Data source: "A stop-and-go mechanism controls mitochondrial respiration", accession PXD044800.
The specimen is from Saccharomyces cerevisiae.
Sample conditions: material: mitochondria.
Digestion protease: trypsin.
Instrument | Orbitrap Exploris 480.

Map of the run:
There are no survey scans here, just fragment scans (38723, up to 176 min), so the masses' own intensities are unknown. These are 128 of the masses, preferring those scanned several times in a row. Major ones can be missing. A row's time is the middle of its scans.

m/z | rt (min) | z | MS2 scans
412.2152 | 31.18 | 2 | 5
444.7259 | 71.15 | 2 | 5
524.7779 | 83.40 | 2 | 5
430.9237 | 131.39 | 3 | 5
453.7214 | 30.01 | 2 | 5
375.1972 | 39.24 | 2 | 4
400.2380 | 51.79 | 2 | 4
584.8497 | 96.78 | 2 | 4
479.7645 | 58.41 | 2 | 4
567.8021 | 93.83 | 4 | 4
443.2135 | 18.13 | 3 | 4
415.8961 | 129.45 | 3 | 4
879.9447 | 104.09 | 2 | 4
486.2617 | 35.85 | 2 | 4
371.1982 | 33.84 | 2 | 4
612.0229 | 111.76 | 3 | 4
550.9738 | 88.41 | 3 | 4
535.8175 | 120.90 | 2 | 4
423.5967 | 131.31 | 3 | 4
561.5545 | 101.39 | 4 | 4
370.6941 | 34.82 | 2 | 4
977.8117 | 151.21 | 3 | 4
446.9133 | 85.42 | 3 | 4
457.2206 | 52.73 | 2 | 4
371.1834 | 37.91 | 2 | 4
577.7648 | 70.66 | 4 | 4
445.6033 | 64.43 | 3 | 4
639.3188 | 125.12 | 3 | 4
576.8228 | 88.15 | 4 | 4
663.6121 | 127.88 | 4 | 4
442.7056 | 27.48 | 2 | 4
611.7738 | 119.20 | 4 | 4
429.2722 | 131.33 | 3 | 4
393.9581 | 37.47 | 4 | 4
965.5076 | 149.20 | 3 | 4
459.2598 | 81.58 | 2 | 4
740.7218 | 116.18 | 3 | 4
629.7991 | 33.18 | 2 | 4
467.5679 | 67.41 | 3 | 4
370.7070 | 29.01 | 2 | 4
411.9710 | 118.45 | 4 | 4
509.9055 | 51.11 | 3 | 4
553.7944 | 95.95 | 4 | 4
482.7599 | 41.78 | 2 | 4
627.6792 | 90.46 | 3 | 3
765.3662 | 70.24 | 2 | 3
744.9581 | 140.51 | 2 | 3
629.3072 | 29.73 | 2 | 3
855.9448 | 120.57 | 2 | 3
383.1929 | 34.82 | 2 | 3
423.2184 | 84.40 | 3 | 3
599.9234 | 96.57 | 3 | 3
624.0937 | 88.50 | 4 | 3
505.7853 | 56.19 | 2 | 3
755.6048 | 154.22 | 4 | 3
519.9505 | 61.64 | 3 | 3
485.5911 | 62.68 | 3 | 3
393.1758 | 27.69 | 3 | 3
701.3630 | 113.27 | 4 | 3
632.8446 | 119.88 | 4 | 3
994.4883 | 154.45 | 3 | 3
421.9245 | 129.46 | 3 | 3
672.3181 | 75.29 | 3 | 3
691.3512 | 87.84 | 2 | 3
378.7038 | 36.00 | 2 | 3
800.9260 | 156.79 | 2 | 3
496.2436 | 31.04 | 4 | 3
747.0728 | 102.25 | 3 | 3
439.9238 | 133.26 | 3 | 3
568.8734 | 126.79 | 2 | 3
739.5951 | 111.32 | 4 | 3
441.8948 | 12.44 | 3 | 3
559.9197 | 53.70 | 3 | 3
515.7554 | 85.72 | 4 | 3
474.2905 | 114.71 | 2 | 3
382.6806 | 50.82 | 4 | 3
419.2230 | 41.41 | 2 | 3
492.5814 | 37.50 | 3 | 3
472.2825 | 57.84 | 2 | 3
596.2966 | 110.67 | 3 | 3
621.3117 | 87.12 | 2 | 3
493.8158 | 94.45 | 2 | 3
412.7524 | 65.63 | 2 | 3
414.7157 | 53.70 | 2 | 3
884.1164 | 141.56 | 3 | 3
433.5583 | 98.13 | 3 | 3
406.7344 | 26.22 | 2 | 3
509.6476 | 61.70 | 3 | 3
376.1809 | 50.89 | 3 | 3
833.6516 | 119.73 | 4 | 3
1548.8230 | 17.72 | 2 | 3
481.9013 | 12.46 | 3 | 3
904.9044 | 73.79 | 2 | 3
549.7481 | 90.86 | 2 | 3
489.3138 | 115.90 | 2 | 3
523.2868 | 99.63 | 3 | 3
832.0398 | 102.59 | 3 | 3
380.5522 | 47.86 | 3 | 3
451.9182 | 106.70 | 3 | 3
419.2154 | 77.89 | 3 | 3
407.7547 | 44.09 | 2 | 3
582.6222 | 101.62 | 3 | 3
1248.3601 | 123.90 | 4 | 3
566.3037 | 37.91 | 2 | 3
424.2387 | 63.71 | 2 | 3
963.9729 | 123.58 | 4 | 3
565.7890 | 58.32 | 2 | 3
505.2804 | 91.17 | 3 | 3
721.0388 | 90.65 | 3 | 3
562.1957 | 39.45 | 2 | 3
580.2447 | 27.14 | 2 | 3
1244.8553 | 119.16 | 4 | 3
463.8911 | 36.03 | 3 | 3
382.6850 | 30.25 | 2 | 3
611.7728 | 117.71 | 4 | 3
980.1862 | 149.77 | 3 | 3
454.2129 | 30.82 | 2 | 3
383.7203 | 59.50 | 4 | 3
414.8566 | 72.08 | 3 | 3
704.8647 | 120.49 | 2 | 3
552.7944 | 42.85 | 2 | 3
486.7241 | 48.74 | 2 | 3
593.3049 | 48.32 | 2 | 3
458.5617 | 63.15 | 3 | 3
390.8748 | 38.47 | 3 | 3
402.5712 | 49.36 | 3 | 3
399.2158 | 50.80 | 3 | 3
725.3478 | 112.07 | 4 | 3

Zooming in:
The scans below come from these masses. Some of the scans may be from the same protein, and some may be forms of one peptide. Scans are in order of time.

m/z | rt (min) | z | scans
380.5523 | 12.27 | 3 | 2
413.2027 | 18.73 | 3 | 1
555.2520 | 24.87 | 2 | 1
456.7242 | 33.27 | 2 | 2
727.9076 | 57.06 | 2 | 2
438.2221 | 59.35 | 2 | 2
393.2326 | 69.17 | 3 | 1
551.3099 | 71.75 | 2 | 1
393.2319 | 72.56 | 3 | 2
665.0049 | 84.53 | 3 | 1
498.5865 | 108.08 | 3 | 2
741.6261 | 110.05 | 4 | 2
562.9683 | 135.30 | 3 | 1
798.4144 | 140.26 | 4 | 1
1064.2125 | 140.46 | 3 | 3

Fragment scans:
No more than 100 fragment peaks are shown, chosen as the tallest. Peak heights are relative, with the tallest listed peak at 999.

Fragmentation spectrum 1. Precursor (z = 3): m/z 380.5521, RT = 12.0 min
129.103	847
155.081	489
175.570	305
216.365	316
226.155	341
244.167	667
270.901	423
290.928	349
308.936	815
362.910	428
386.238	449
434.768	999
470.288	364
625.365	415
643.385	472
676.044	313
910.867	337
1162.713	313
Peak identities: y2 at 244.167, y4 at 386.238, y6 at 643.385, y8^2+ at 434.768, y9^2+ at 470.288, b6 at 625.365, y1-H2O at 129.103, y2-H2O at 226.155
Ranking: {"EAAPKKEAAPK": 0.99}
Protein: Dihydrolipoyllysine-residue succinyltransferase component of 2-oxoglutarate dehydrogenase complex, mitochondrial (KGD2, P19262)

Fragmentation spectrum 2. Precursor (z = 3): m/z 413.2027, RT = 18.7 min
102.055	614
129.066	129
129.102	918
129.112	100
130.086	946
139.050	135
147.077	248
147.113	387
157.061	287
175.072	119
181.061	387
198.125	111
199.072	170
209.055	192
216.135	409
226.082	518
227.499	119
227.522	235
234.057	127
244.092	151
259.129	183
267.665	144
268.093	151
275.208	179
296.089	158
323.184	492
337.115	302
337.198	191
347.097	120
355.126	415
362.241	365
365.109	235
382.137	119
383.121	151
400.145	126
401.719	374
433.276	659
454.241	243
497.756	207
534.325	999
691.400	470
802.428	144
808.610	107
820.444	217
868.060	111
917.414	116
Peak identities: y1 at 147.113, y2 at 275.208, y3 at 362.241, y4 at 433.276, y5 at 534.325, y5^2+ at 267.665, y7 at 820.444, y8^2+ at 454.241, y9^2+ at 497.756, b2 at 244.092, y1-H2O at 129.102, y1-NH3 at 130.086, y7-H2O at 802.428, y7-H2O^2+ at 401.719, b2-H2O at 226.082, b4-H2O at 400.145, a1 at 102.055, internal-SS-CO at 147.077, internal-SS-H2O at 157.061, internal-SS at 175.072, internal-SK-H2O at 198.125, internal-SK at 216.135
Ranking: {"ENSSE(me)E(me)TASKK": 0.90}
Protein: Dihydrolipoyllysine-residue succinyltransferase component of 2-oxoglutarate dehydrogenase complex, mitochondrial (KGD2, P19262)

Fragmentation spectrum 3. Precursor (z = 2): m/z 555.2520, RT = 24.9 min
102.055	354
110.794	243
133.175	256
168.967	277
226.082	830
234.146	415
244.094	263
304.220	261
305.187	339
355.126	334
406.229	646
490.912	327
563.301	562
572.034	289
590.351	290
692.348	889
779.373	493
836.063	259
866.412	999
Relative to scan 2, the neutral mass is about 128.10 Da lighter. Shared peaks include that scan's b2. Moved by the same mass: scan 2's y3 to 234.146 (y2 here), y4 to 305.187 (y3 here), y5 to 406.229 (y4 here), y7 to 692.348 (y6 here).
Peak identities: y2 at 234.146, y3 at 305.187, y4 at 406.229, y6 at 692.348, y7 at 779.373, y8 at 866.412, b2 at 244.094, b2-H2O at 226.082, a1 at 102.055
Ranking: {"ENSSE(me)E(me)TASK": 0.90}
Protein: Dihydrolipoyllysine-residue succinyltransferase component of 2-oxoglutarate dehydrogenase complex, mitochondrial (KGD2, P19262)

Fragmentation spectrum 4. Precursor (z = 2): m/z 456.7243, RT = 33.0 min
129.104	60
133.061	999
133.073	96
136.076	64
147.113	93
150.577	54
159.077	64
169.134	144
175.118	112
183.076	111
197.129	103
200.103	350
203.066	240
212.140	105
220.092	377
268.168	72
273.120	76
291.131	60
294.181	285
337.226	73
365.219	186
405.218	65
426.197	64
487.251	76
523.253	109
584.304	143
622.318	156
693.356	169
Peak identities: y1 at 133.061, y2 at 220.092, y3 at 291.131, y5 at 487.251, y6 at 584.304, b2 at 200.103, b4 at 426.197, b5 at 523.253, b6 at 622.318, b7 at 693.356, y2-NH3 at 203.066, y3-H2O at 273.120, b2-NH3 at 183.076, internal-AS at 159.077, internal-PV-CO at 169.134, internal-PV at 197.129, internal-PVA at 268.168, internal-PPV at 294.181, internal-PPVA at 365.219
Ranking: {"AQEPPVASN": 0.99}
Protein: Dihydrolipoyllysine-residue succinyltransferase component of 2-oxoglutarate dehydrogenase complex, mitochondrial (KGD2, P19262)

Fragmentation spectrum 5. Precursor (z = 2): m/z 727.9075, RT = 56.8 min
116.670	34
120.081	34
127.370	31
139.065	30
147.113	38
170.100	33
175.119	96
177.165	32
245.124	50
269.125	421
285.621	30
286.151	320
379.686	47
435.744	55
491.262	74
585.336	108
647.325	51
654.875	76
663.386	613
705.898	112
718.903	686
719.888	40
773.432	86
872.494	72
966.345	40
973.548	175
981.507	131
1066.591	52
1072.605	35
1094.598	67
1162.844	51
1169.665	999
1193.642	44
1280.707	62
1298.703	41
Peak identities: y1 at 175.119, y7 at 773.432, y8 at 872.494, y9 at 973.548, y10 at 1072.605, y11 at 1169.665, y11^2+ at 585.336, y12^2+ at 663.386, b2 at 286.151, b9 at 981.507, b9^2+ at 491.262, b10 at 1094.598, b11 at 1193.642, b12 at 1280.707, y2-NH3 at 245.124, y12-NH3^2+ at 654.875, b2-NH3 at 269.125, precursor-H2O^2+ at 718.903
Ranking: {"ERPVTVNGQIVSR": 0.99}
Protein: Dihydrolipoyllysine-residue succinyltransferase component of 2-oxoglutarate dehydrogenase complex, mitochondrial (KGD2, P19262)

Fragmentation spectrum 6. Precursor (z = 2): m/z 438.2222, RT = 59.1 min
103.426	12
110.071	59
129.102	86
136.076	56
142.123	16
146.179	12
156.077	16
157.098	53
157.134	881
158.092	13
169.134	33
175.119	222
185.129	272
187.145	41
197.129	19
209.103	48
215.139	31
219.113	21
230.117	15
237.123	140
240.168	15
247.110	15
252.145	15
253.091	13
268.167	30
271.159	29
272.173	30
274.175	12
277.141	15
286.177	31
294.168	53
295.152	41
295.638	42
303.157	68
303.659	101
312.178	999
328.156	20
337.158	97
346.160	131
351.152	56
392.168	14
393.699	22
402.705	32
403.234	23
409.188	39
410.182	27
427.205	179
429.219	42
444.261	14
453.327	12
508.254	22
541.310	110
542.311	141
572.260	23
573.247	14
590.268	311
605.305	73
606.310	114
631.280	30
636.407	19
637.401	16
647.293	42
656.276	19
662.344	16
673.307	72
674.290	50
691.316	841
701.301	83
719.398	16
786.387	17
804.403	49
Peak identities: y1 at 175.119, y2 at 312.178, y3 at 427.205, y4 at 590.268, y4^2+ at 295.638, y5 at 691.316, y5^2+ at 346.160, y6 at 804.403, y6^2+ at 402.705, b2 at 185.129, b3 at 286.177, y1-NH3 at 158.092, y2-H2O at 294.168, y2-NH3 at 295.152, y3-NH3 at 410.182, y4-H2O at 572.260, y4-NH3 at 573.247, y5-H2O at 673.307, y5-NH3 at 674.290, y5-H2O^2+ at 337.158, y6-H2O at 786.387, y6-H2O^2+ at 393.699, b3-H2O at 268.167, a2 at 157.134, precursor-H2O^2+ at 429.219, internal-LT-CO at 187.145, internal-LT-H2O at 197.129, internal-LT at 215.139, internal-DH at 253.091, H immonium at 110.071, Y immonium at 136.076
Ranking: {"ALTYDHR": 0.99}
Protein: Dihydrolipoyllysine-residue succinyltransferase component of 2-oxoglutarate dehydrogenase complex, mitochondrial (KGD2, P19262)

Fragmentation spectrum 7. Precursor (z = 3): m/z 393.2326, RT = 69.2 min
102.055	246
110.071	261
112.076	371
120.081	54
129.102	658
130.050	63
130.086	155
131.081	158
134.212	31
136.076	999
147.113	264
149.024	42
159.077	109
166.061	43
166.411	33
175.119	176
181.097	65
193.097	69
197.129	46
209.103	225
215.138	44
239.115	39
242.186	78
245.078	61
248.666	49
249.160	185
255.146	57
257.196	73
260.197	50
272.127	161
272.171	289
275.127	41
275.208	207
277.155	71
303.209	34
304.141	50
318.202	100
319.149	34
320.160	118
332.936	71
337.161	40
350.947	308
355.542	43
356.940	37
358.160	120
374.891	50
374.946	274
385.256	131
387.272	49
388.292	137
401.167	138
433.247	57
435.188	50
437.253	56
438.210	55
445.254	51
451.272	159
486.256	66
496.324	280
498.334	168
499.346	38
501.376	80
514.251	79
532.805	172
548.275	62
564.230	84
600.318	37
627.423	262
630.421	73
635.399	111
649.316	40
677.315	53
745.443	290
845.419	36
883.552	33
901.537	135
Peak identities: y1 at 147.113, y2 at 275.208, y3 at 388.292, y4 at 501.376, y5 at 630.421, y6 at 745.443, y7 at 901.537, y7^2+ at 451.272, y8^2+ at 532.805, b2 at 277.155, b3 at 433.247, b4 at 548.275, b5 at 677.315, y1-H2O at 129.102, y1-NH3 at 130.086, y2-H2O at 257.196, a2 at 249.160, a5 at 649.316, internal-DEI at 358.160, internal-K(fo)DE at 401.167, internal-YK(fo)D at 435.188, internal-K(fo)DEI at 514.251, internal-YK(fo)DE at 564.230, E immonium at 102.055, Y immonium at 136.076
Ranking: {"LYK(fo)DEIIKK": 0.90}
Protein: Dihydrolipoyllysine-residue succinyltransferase component of 2-oxoglutarate dehydrogenase complex, mitochondrial (KGD2, P19262)

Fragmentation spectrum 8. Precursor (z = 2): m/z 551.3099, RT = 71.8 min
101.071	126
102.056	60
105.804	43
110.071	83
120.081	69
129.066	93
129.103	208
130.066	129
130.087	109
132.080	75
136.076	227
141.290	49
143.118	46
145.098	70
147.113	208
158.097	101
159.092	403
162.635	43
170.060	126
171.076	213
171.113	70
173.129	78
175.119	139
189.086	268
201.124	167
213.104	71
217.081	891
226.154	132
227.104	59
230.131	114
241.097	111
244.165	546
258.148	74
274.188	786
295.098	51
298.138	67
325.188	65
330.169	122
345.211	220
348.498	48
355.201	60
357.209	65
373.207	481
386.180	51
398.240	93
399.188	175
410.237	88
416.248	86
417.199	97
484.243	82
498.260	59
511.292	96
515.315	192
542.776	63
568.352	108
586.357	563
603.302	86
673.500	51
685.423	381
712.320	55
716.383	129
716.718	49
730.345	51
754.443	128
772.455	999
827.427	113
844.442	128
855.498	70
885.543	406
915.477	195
Peak identities: y1 at 147.113, y2 at 244.165, y3 at 345.211, y4 at 416.248, y5 at 515.315, y6 at 586.357, y7 at 685.423, y8 at 772.455, y9 at 885.543, b2 at 217.081, b3 at 330.169, b4 at 417.199, y1-H2O at 129.103, y1-NH3 at 130.087, y2-H2O at 226.154, y4-H2O at 398.240, y6-H2O at 568.352, y8-H2O at 754.443, b4-H2O at 399.188, b5-H2O at 498.260, a2 at 189.086, internal-VA-CO at 143.118, internal-VA at 171.113, internal-IS-CO at 173.129, internal-IS at 201.124
Ranking: {"TDISVAVATPK": 0.99}
Protein: Dihydrolipoyllysine-residue succinyltransferase component of 2-oxoglutarate dehydrogenase complex, mitochondrial (KGD2, P19262)

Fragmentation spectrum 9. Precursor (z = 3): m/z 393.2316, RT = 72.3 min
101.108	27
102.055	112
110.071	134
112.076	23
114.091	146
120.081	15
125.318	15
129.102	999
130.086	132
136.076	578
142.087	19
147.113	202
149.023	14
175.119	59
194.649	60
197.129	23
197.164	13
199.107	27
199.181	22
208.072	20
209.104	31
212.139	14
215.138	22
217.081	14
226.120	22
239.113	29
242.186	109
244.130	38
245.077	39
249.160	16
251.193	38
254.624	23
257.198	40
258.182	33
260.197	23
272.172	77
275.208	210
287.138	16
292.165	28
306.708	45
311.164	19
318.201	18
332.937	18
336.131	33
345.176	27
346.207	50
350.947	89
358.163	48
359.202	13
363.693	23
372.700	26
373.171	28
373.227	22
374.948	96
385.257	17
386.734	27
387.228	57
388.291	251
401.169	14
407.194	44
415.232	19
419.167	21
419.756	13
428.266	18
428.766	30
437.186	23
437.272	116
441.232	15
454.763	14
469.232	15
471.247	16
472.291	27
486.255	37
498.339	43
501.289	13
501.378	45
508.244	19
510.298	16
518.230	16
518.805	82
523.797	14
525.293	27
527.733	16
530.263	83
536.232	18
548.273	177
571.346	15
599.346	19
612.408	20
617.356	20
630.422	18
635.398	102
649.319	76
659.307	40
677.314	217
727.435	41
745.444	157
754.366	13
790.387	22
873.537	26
Same precursor as scan 7, but 3 min later. A modification may sit on another residue here, which would move the fragments between the two sites. Shared peaks include that scan's b4, b5, y1, y2, y3, y4, y5 and y6.
Peak identities: y1 at 147.113, y2 at 275.208, y3 at 388.291, y3^2+ at 194.649, y4 at 501.378, y4^2+ at 251.193, y5 at 630.422, y6 at 745.444, y6^2+ at 373.227, y7 at 873.537, y7^2+ at 437.272, y8^2+ at 518.805, y8^3+ at 346.207, b1 at 142.087, b4 at 548.273, b5 at 677.314, b6 at 790.387, y1-H2O at 129.102, y1-NH3 at 130.086, y2-H2O at 257.198, y2-NH3 at 258.182, y5-H2O at 612.408, y5-H2O^2+ at 306.708, y6-H2O at 727.435, y7-H2O^2+ at 428.266, y7-NH3^2+ at 428.766, y8-NH3^2+ at 510.298, b2-H2O at 287.138, b3-H2O at 415.232, b4-H2O at 530.263, b5-H2O at 659.307, a1 at 114.091, a5 at 649.319, precursor-H2O^3+ at 387.228, internal-DE-CO at 217.081, internal-IK at 242.186, internal-KD at 244.130, internal-DE at 245.077, internal-YK at 292.165, internal-DEI at 358.163, internal-KDE at 373.171, internal-YKD at 407.194, internal-DEII at 471.247, internal-KDEI at 486.255, internal-YKDE at 536.232, K immonium at 101.108, E immonium at 102.055, Y immonium at 136.076
Ranking: {"(fo)-LYKDEIIKK": 0.90}
Protein: Dihydrolipoyllysine-residue succinyltransferase component of 2-oxoglutarate dehydrogenase complex, mitochondrial (KGD2, P19262)

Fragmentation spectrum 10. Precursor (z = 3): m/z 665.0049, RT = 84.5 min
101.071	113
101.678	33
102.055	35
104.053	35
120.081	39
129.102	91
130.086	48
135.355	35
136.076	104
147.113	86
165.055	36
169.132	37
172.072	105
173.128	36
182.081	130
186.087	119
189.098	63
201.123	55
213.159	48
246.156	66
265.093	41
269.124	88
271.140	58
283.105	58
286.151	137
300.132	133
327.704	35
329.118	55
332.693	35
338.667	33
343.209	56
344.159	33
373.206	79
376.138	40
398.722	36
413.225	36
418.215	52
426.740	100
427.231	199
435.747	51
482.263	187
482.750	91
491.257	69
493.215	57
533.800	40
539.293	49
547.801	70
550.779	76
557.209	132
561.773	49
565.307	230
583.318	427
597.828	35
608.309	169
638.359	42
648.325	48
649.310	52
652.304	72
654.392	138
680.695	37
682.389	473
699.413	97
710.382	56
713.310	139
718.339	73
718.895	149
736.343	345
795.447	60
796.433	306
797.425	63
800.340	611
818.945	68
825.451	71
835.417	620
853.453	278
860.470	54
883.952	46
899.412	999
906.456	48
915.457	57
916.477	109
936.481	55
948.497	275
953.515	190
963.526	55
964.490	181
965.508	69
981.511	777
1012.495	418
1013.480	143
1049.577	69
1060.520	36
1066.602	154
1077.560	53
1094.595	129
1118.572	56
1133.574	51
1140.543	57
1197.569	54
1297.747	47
Against scan 5, this peptide measures about 538.19 Da heavier. Shared peaks include that scan's b2, b9, b9^2+ and b10. Moved by the same mass: scan 5's y1 to 713.310 (y5 here).
Peak identities: y1 at 182.081, y2 at 329.118, y4 at 557.209, y5 at 713.310, y6 at 800.340, y7 at 899.412, y8 at 1012.495, y9 at 1140.543, y10 at 1197.569, b2 at 286.151, b5 at 583.318, b6 at 682.389, b7 at 796.433, b7^2+ at 398.722, b8 at 853.453, b8^2+ at 427.231, b9 at 981.511, b9^2+ at 491.257, b10 at 1094.595, b10^2+ at 547.801, b13^2+ at 718.895, b16^2+ at 906.456, y4-CH4SO at 493.215, y5-CH4SO at 649.310, y6-CH4SO at 736.343, y7-CH4SO at 835.417, y8-CH4SO at 948.497, y9-H2O^2+ at 561.773, y10-CH4SO at 1133.574, b2-NH3 at 269.124, b5-H2O at 565.307, b6-H2O^2+ at 332.693, b9-NH3 at 964.490, b9-NH3^2+ at 482.750, b10-NH3 at 1077.560, b10-NH3^2+ at 539.293, b13-NH3^2+ at 710.382, a1 at 102.055, a6 at 654.392, a8 at 825.451, a9 at 953.515, a10 at 1066.602, internal-NG at 172.072, internal-VT-CO at 173.128, internal-GQ at 186.087, internal-VT at 201.123, internal-IV at 213.159, internal-VNG at 271.140, internal-NGQ at 300.132, internal-VSR at 343.209, internal-PMM(ox) at 376.138, Q immonium at 101.071, M immonium at 104.053, Y immonium at 136.076
Ranking: {"ERPVTVNGQIVSRPMM(ox)Y": 0.85, "ERPVTVNGQIVSRPM(ox)MY": 0.10}
Same sequence; the site is what is uncertain.
Protein: Dihydrolipoyllysine-residue succinyltransferase component of 2-oxoglutarate dehydrogenase complex, mitochondrial (KGD2, P19262)

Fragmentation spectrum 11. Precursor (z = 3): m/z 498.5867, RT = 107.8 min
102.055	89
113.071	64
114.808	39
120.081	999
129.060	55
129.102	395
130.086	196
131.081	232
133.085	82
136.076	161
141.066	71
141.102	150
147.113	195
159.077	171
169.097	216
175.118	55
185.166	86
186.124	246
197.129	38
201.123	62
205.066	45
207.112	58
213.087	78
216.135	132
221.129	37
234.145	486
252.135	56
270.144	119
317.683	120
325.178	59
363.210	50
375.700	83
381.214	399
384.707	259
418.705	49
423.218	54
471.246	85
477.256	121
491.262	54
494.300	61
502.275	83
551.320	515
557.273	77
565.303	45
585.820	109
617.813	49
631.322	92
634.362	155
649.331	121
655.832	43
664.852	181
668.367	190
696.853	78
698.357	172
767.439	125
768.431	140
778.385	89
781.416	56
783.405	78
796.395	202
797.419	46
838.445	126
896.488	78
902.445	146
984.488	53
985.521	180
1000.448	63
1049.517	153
Peak identities: y1 at 147.113, y2 at 234.145, y3 at 381.214, y4 at 494.300, y5 at 551.320, y6 at 698.357, y7^2+ at 423.218, y8 at 902.445, y9 at 1049.517, y10^2+ at 617.813, y12^2+ at 696.853, b2 at 159.077, b6 at 649.331, b7 at 796.395, b9 at 1000.448, b10^2+ at 557.273, y1-H2O at 129.102, y1-NH3 at 130.086, y2-H2O at 216.135, y3-H2O at 363.210, y8-CH4SO at 838.445, y9-CH4SO at 985.521, y10-CH4SO^2+ at 585.820, y12-CH4SO^2+ at 664.852, b2-H2O at 141.066, b6-H2O at 631.322, b7-H2O at 778.385, a2 at 131.081, precursor-CH4SO^3+ at 477.256, internal-M(ox)G at 205.066, internal-GTK(cam)F at 491.262, F immonium at 120.081
Ranking: {"TGTK(cam)FGFM(ox)GLFSK": 0.90}
Protein: Dihydrolipoyllysine-residue succinyltransferase component of 2-oxoglutarate dehydrogenase complex, mitochondrial (KGD2, P19262)

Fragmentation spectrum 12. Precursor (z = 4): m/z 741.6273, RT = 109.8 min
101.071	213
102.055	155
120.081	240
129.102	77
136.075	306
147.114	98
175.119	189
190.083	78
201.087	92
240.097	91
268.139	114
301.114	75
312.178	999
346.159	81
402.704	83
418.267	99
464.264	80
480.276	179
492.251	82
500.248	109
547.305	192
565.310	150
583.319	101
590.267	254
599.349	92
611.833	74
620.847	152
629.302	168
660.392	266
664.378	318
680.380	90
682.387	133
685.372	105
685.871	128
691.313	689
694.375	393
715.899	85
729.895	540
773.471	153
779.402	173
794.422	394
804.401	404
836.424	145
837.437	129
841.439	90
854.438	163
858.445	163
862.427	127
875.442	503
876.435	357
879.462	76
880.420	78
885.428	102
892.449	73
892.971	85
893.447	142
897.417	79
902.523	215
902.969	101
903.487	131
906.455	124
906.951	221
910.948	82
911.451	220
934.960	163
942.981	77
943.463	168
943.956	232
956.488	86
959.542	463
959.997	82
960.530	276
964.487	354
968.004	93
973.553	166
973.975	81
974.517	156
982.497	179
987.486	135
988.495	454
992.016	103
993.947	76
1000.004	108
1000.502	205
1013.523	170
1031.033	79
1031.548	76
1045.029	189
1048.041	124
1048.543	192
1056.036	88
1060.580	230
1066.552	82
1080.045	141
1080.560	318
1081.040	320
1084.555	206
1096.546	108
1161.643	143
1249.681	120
Compared with scan 6, this peptide measures about 2088.05 Da heavier. The peaks in common include that scan's y1, y2, y4, y5, y5^2+, y6 and y6^2+.
Peak identities: y1 at 175.119, y2 at 312.178, y4 at 590.267, y5 at 691.313, y5^2+ at 346.159, y6 at 804.401, y6^2+ at 402.704, y7 at 875.442, y14^2+ at 885.428, y15^2+ at 934.960, y23^3+ at 893.447, b5 at 583.319, b6 at 682.387, b8 at 854.438, b9 at 982.497, b15^2+ at 841.439, b16^2+ at 906.951, b17^2+ at 988.495, b18^2+ at 1045.029, b19^2+ at 1080.560, y14-H2O^2+ at 876.435, b2-H2O at 268.139, b4-H2O at 464.264, b5-H2O at 565.310, b6-H2O at 664.378, b7-H2O at 779.402, b8-H2O at 836.424, b9-H2O at 964.487, a1 at 102.055, internal-N(deam)GQ at 301.114, Q immonium at 101.071, Y immonium at 136.075
Ranking: {"ERPVTVN(deam)GQIVSRPM(ox)MYLALTYDHR": 0.98}
Protein: Dihydrolipoyllysine-residue succinyltransferase component of 2-oxoglutarate dehydrogenase complex, mitochondrial (KGD2, P19262)

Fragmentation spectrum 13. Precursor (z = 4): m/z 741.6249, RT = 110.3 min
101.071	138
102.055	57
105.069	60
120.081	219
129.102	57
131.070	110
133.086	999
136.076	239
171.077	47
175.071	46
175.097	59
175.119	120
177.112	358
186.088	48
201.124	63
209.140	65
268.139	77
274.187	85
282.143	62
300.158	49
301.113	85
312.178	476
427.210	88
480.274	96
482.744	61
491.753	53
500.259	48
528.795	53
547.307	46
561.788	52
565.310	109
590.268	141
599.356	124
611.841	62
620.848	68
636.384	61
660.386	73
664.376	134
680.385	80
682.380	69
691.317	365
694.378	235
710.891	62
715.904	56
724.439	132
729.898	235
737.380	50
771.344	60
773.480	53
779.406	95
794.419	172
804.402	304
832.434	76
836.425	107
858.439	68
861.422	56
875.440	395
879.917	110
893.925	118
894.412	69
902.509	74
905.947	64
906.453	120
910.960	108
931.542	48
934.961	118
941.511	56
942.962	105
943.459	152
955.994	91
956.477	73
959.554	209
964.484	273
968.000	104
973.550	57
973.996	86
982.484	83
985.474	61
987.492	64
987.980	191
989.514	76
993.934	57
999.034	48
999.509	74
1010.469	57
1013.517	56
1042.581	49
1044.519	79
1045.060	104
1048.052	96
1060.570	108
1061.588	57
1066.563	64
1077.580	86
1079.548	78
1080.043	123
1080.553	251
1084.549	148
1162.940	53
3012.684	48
Peak identities: y1 at 175.119, y2 at 312.178, y3 at 427.210, y4 at 590.268, y5 at 691.317, y6 at 804.402, y7 at 875.440, y15^2+ at 934.961, b9^2+ at 491.753, b19^2+ at 1080.553, b2-H2O at 268.139, b5-H2O at 565.310, b6-H2O at 664.376, b7-H2O at 779.406, b8-H2O at 836.425, b9-H2O at 964.484, b9-H2O^2+ at 482.744, b10-H2O at 1077.580, b15-H2O^2+ at 832.434, a1 at 102.055, internal-N(deam)GQ at 301.113, Q immonium at 101.071, Y immonium at 136.076
Ranking: {"ERPVTVN(deam)GQIVSRPM(ox)MYLALTYDHR": 0.45, "ERPVTVNGQ(deam)IVSRPMM(ox)YLALTYDHR": 0.25, "ERPVTVNGQ(deam)IVSRPM(ox)MYLALTYDHR": 0.20}
Same sequence; the site is what is uncertain.
Protein: Dihydrolipoyllysine-residue succinyltransferase component of 2-oxoglutarate dehydrogenase complex, mitochondrial (KGD2, P19262)

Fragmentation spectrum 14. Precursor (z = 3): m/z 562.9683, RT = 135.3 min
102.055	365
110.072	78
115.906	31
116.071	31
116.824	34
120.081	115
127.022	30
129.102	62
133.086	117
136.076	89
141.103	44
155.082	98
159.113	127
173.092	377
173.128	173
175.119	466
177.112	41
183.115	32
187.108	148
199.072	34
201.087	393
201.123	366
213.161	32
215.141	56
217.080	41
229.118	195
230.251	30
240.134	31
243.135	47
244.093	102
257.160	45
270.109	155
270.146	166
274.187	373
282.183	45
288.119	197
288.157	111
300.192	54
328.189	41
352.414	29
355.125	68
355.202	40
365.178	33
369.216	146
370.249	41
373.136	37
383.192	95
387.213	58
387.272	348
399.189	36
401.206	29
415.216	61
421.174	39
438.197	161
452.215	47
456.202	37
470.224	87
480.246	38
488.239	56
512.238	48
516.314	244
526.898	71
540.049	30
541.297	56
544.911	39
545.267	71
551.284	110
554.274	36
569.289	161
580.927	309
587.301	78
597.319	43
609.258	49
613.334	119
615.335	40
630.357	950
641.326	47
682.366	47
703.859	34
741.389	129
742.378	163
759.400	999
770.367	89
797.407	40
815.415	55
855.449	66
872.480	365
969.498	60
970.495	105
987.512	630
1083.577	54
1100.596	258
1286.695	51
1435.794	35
Peak identities: y1 at 175.119, y2 at 274.187, y3 at 387.272, y4 at 516.314, y5 at 630.357, y6 at 759.400, y7 at 872.480, y8 at 987.512, y9 at 1100.596, y11 at 1286.695, b2 at 201.087, b3 at 288.119, b4 at 401.206, b5 at 488.239, b6 at 587.301, b8 at 815.415, y2-NH3 at 257.160, y3-NH3 at 370.249, y5-NH3 at 613.334, y6-H2O at 741.389, y6-NH3 at 742.378, y7-NH3 at 855.449, y8-H2O at 969.498, y9-NH3 at 1083.577, b3-H2O at 270.109, b4-H2O at 383.192, b5-H2O at 470.224, b6-H2O at 569.289, b8-H2O at 797.407, a2 at 173.092, internal-SV-CO at 159.113, internal-SL-CO at 173.128, internal-SL-H2O at 183.115, internal-SV at 187.108, internal-ES-H2O at 199.072, internal-SL at 201.123, internal-VL at 213.161, internal-IE-CO at 215.141, internal-ES at 217.080, internal-LD at 229.118, internal-IE at 243.135, internal-EN at 244.093, internal-SLS-H2O at 270.146, internal-LSV-H2O at 282.183, internal-SLS at 288.157, internal-LSV at 300.192, internal-VLD at 328.189, internal-ENE-H2O at 355.125, internal-ENE at 373.136, internal-SVLD at 415.216, E immonium at 102.055
Ranking: {"AESLSVLDIENEIVR": 0.99}
Protein: Dihydrolipoyllysine-residue succinyltransferase component of 2-oxoglutarate dehydrogenase complex, mitochondrial (KGD2, P19262)

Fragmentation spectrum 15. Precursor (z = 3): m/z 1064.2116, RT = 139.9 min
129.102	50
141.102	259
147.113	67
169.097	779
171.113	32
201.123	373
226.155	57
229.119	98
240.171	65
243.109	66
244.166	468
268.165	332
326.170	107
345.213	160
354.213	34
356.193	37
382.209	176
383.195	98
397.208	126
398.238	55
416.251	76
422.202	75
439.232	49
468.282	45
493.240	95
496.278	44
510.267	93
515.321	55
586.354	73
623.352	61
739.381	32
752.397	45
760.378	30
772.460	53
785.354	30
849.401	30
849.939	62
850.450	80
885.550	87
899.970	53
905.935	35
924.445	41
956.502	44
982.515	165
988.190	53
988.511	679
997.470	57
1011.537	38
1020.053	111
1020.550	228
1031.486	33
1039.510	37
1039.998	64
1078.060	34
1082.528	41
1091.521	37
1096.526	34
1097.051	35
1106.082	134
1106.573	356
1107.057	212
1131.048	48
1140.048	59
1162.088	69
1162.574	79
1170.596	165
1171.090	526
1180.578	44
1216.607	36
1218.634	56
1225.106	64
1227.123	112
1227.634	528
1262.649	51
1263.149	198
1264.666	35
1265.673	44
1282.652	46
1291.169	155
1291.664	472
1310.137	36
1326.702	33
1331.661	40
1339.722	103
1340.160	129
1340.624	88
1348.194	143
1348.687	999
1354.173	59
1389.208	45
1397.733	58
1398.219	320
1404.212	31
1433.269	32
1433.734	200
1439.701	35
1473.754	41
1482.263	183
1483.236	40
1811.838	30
Against scan 8, the neutral mass is about 2089.01 Da heavier. The peaks in common include that scan's y1, y2, y3, y4, y5, y6, y8 and y9.
Peak identities: y1 at 147.113, y2 at 244.166, y3 at 345.213, y4 at 416.251, y5 at 515.321, y6 at 586.354, y8 at 772.460, y9 at 885.550, y12 at 1264.666, y15^2+ at 849.939, y18^2+ at 1020.053, y20^2+ at 1106.082, y21^2+ at 1170.596, y22^2+ at 1227.123, y23^2+ at 1262.649, y24^2+ at 1291.169, y25^2+ at 1348.194, y26^2+ at 1397.733, b2 at 229.119, b3 at 326.170, b4 at 397.208, b5 at 496.278, y1-H2O at 129.102, y2-H2O at 226.155, y4-H2O at 398.238, y18-NH3^2+ at 1011.537, y20-H2O^2+ at 1097.051, y21-NH3^2+ at 1162.088, y22-NH3^2+ at 1218.634, y24-NH3^2+ at 1282.652, y26-NH3^2+ at 1389.208, a2 at 201.123, a5 at 468.282, internal-NGA at 243.109, internal-PAV at 268.165, internal-NGAI at 356.193, internal-PAVN at 382.209, internal-PAVNG at 439.232, internal-PAVNGA at 510.267, y18^2+ 13C at 1020.550, y12 13C at 1265.673
Ranking: {"DIPAVNGAIEGDQIVYRDYTDISVAVATPK": 0.99}
Protein: Dihydrolipoyllysine-residue succinyltransferase component of 2-oxoglutarate dehydrogenase complex, mitochondrial (KGD2, P19262)

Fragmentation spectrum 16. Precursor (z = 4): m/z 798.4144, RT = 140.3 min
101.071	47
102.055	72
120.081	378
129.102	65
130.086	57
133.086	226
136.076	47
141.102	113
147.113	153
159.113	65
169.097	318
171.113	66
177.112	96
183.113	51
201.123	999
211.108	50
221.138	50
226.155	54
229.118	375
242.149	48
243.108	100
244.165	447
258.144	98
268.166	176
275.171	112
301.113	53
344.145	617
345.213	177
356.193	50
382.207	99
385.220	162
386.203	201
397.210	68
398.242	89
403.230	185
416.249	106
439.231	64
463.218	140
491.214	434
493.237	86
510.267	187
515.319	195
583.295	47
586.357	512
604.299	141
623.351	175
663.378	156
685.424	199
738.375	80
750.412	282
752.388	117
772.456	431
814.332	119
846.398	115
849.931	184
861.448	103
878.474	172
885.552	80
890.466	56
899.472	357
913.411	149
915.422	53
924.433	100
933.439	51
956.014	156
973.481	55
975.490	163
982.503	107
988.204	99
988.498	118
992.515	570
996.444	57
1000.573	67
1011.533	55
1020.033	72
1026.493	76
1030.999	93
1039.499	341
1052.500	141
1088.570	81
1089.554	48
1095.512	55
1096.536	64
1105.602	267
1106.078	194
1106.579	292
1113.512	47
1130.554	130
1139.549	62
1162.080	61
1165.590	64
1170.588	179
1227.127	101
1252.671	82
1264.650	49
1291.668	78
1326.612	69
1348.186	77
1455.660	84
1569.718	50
Same neutral mass as scan 15, in a different charge state and at about the same time. Shared peaks include scan 15's y8, y9, y15^2+, y18^2+, y20^2+, y21^2+, y22^2+ and y25^2+.
Peak identities: y1 at 147.113, y2 at 244.165, y3 at 345.213, y4 at 416.249, y5 at 515.319, y6 at 586.357, y7 at 685.424, y8 at 772.456, y9 at 885.552, y10 at 1000.573, y15^2+ at 849.931, y16^2+ at 899.472, y17^2+ at 956.014, y18^2+ at 1020.033, y20^2+ at 1106.078, y21^2+ at 1170.588, y22^2+ at 1227.127, y25^2+ at 1348.186, b2 at 229.118, b4 at 397.210, b8 at 738.375, y1-H2O at 129.102, y1-NH3 at 130.086, y2-H2O at 226.155, y4-H2O at 398.242, y16-H2O^2+ at 890.466, y18-NH3^2+ at 1011.533, y21-NH3^2+ at 1162.080, b2-H2O at 211.108, a2 at 201.123, internal-GAI at 242.149, internal-NGA at 243.108, internal-SVA at 258.144, internal-PAV at 268.166, internal-GDQ at 301.113, internal-NGAI at 356.193, internal-PAVN at 382.207, internal-PAVNG at 439.231, internal-PAVNGA at 510.267, Q immonium at 101.071, E immonium at 102.055, Y immonium at 136.076, y20^2+ 13C at 1106.579
Ranking: {"DIPAVNGAIEGDQIVYRDYTDISVAVATPK": 0.99}
Protein: Dihydrolipoyllysine-residue succinyltransferase component of 2-oxoglutarate dehydrogenase complex, mitochondrial (KGD2, P19262)

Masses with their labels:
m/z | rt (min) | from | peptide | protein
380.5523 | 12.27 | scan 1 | EAAPKKEAAPK | KGD2
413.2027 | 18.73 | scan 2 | ENSSE(me)E(me)TASKK | KGD2
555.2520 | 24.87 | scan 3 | ENSSE(me)E(me)TASK | KGD2
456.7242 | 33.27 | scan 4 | AQEPPVASN | KGD2
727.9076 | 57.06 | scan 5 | ERPVTVNGQIVSR | KGD2
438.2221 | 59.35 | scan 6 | ALTYDHR | KGD2
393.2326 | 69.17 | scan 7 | LYK(fo)DEIIKK | KGD2
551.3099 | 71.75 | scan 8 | TDISVAVATPK | KGD2
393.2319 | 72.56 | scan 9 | (fo)-LYKDEIIKK | KGD2
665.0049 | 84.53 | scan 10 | ERPVTVNGQIVSRPMM(ox)Y (site uncertain) | KGD2
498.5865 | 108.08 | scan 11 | TGTK(cam)FGFM(ox)GLFSK | KGD2
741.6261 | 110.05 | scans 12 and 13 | ERPVTVN(deam)GQIVSRPM(ox)MYLALTYDHR | KGD2
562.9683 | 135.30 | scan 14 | AESLSVLDIENEIVR | KGD2
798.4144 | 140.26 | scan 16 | DIPAVNGAIEGDQIVYRDYTDISVAVATPK | KGD2
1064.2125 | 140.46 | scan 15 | DIPAVNGAIEGDQIVYRDYTDISVAVATPK | KGD2

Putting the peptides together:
- Scans 1, 2, 3, 4, 5, 6, 7, 8, 9, 10, 11, 12, 13, 14, 15 and 16: 13 peptides of Dihydrolipoyllysine-residue succinyltransferase component of 2-oxoglutarate dehydrogenase complex, mitochondrial (KGD2, P19262). These scans cover residues 178-199, 218-226, 278-299, 307-336, 346-360 and 412-436 of its 463 residues.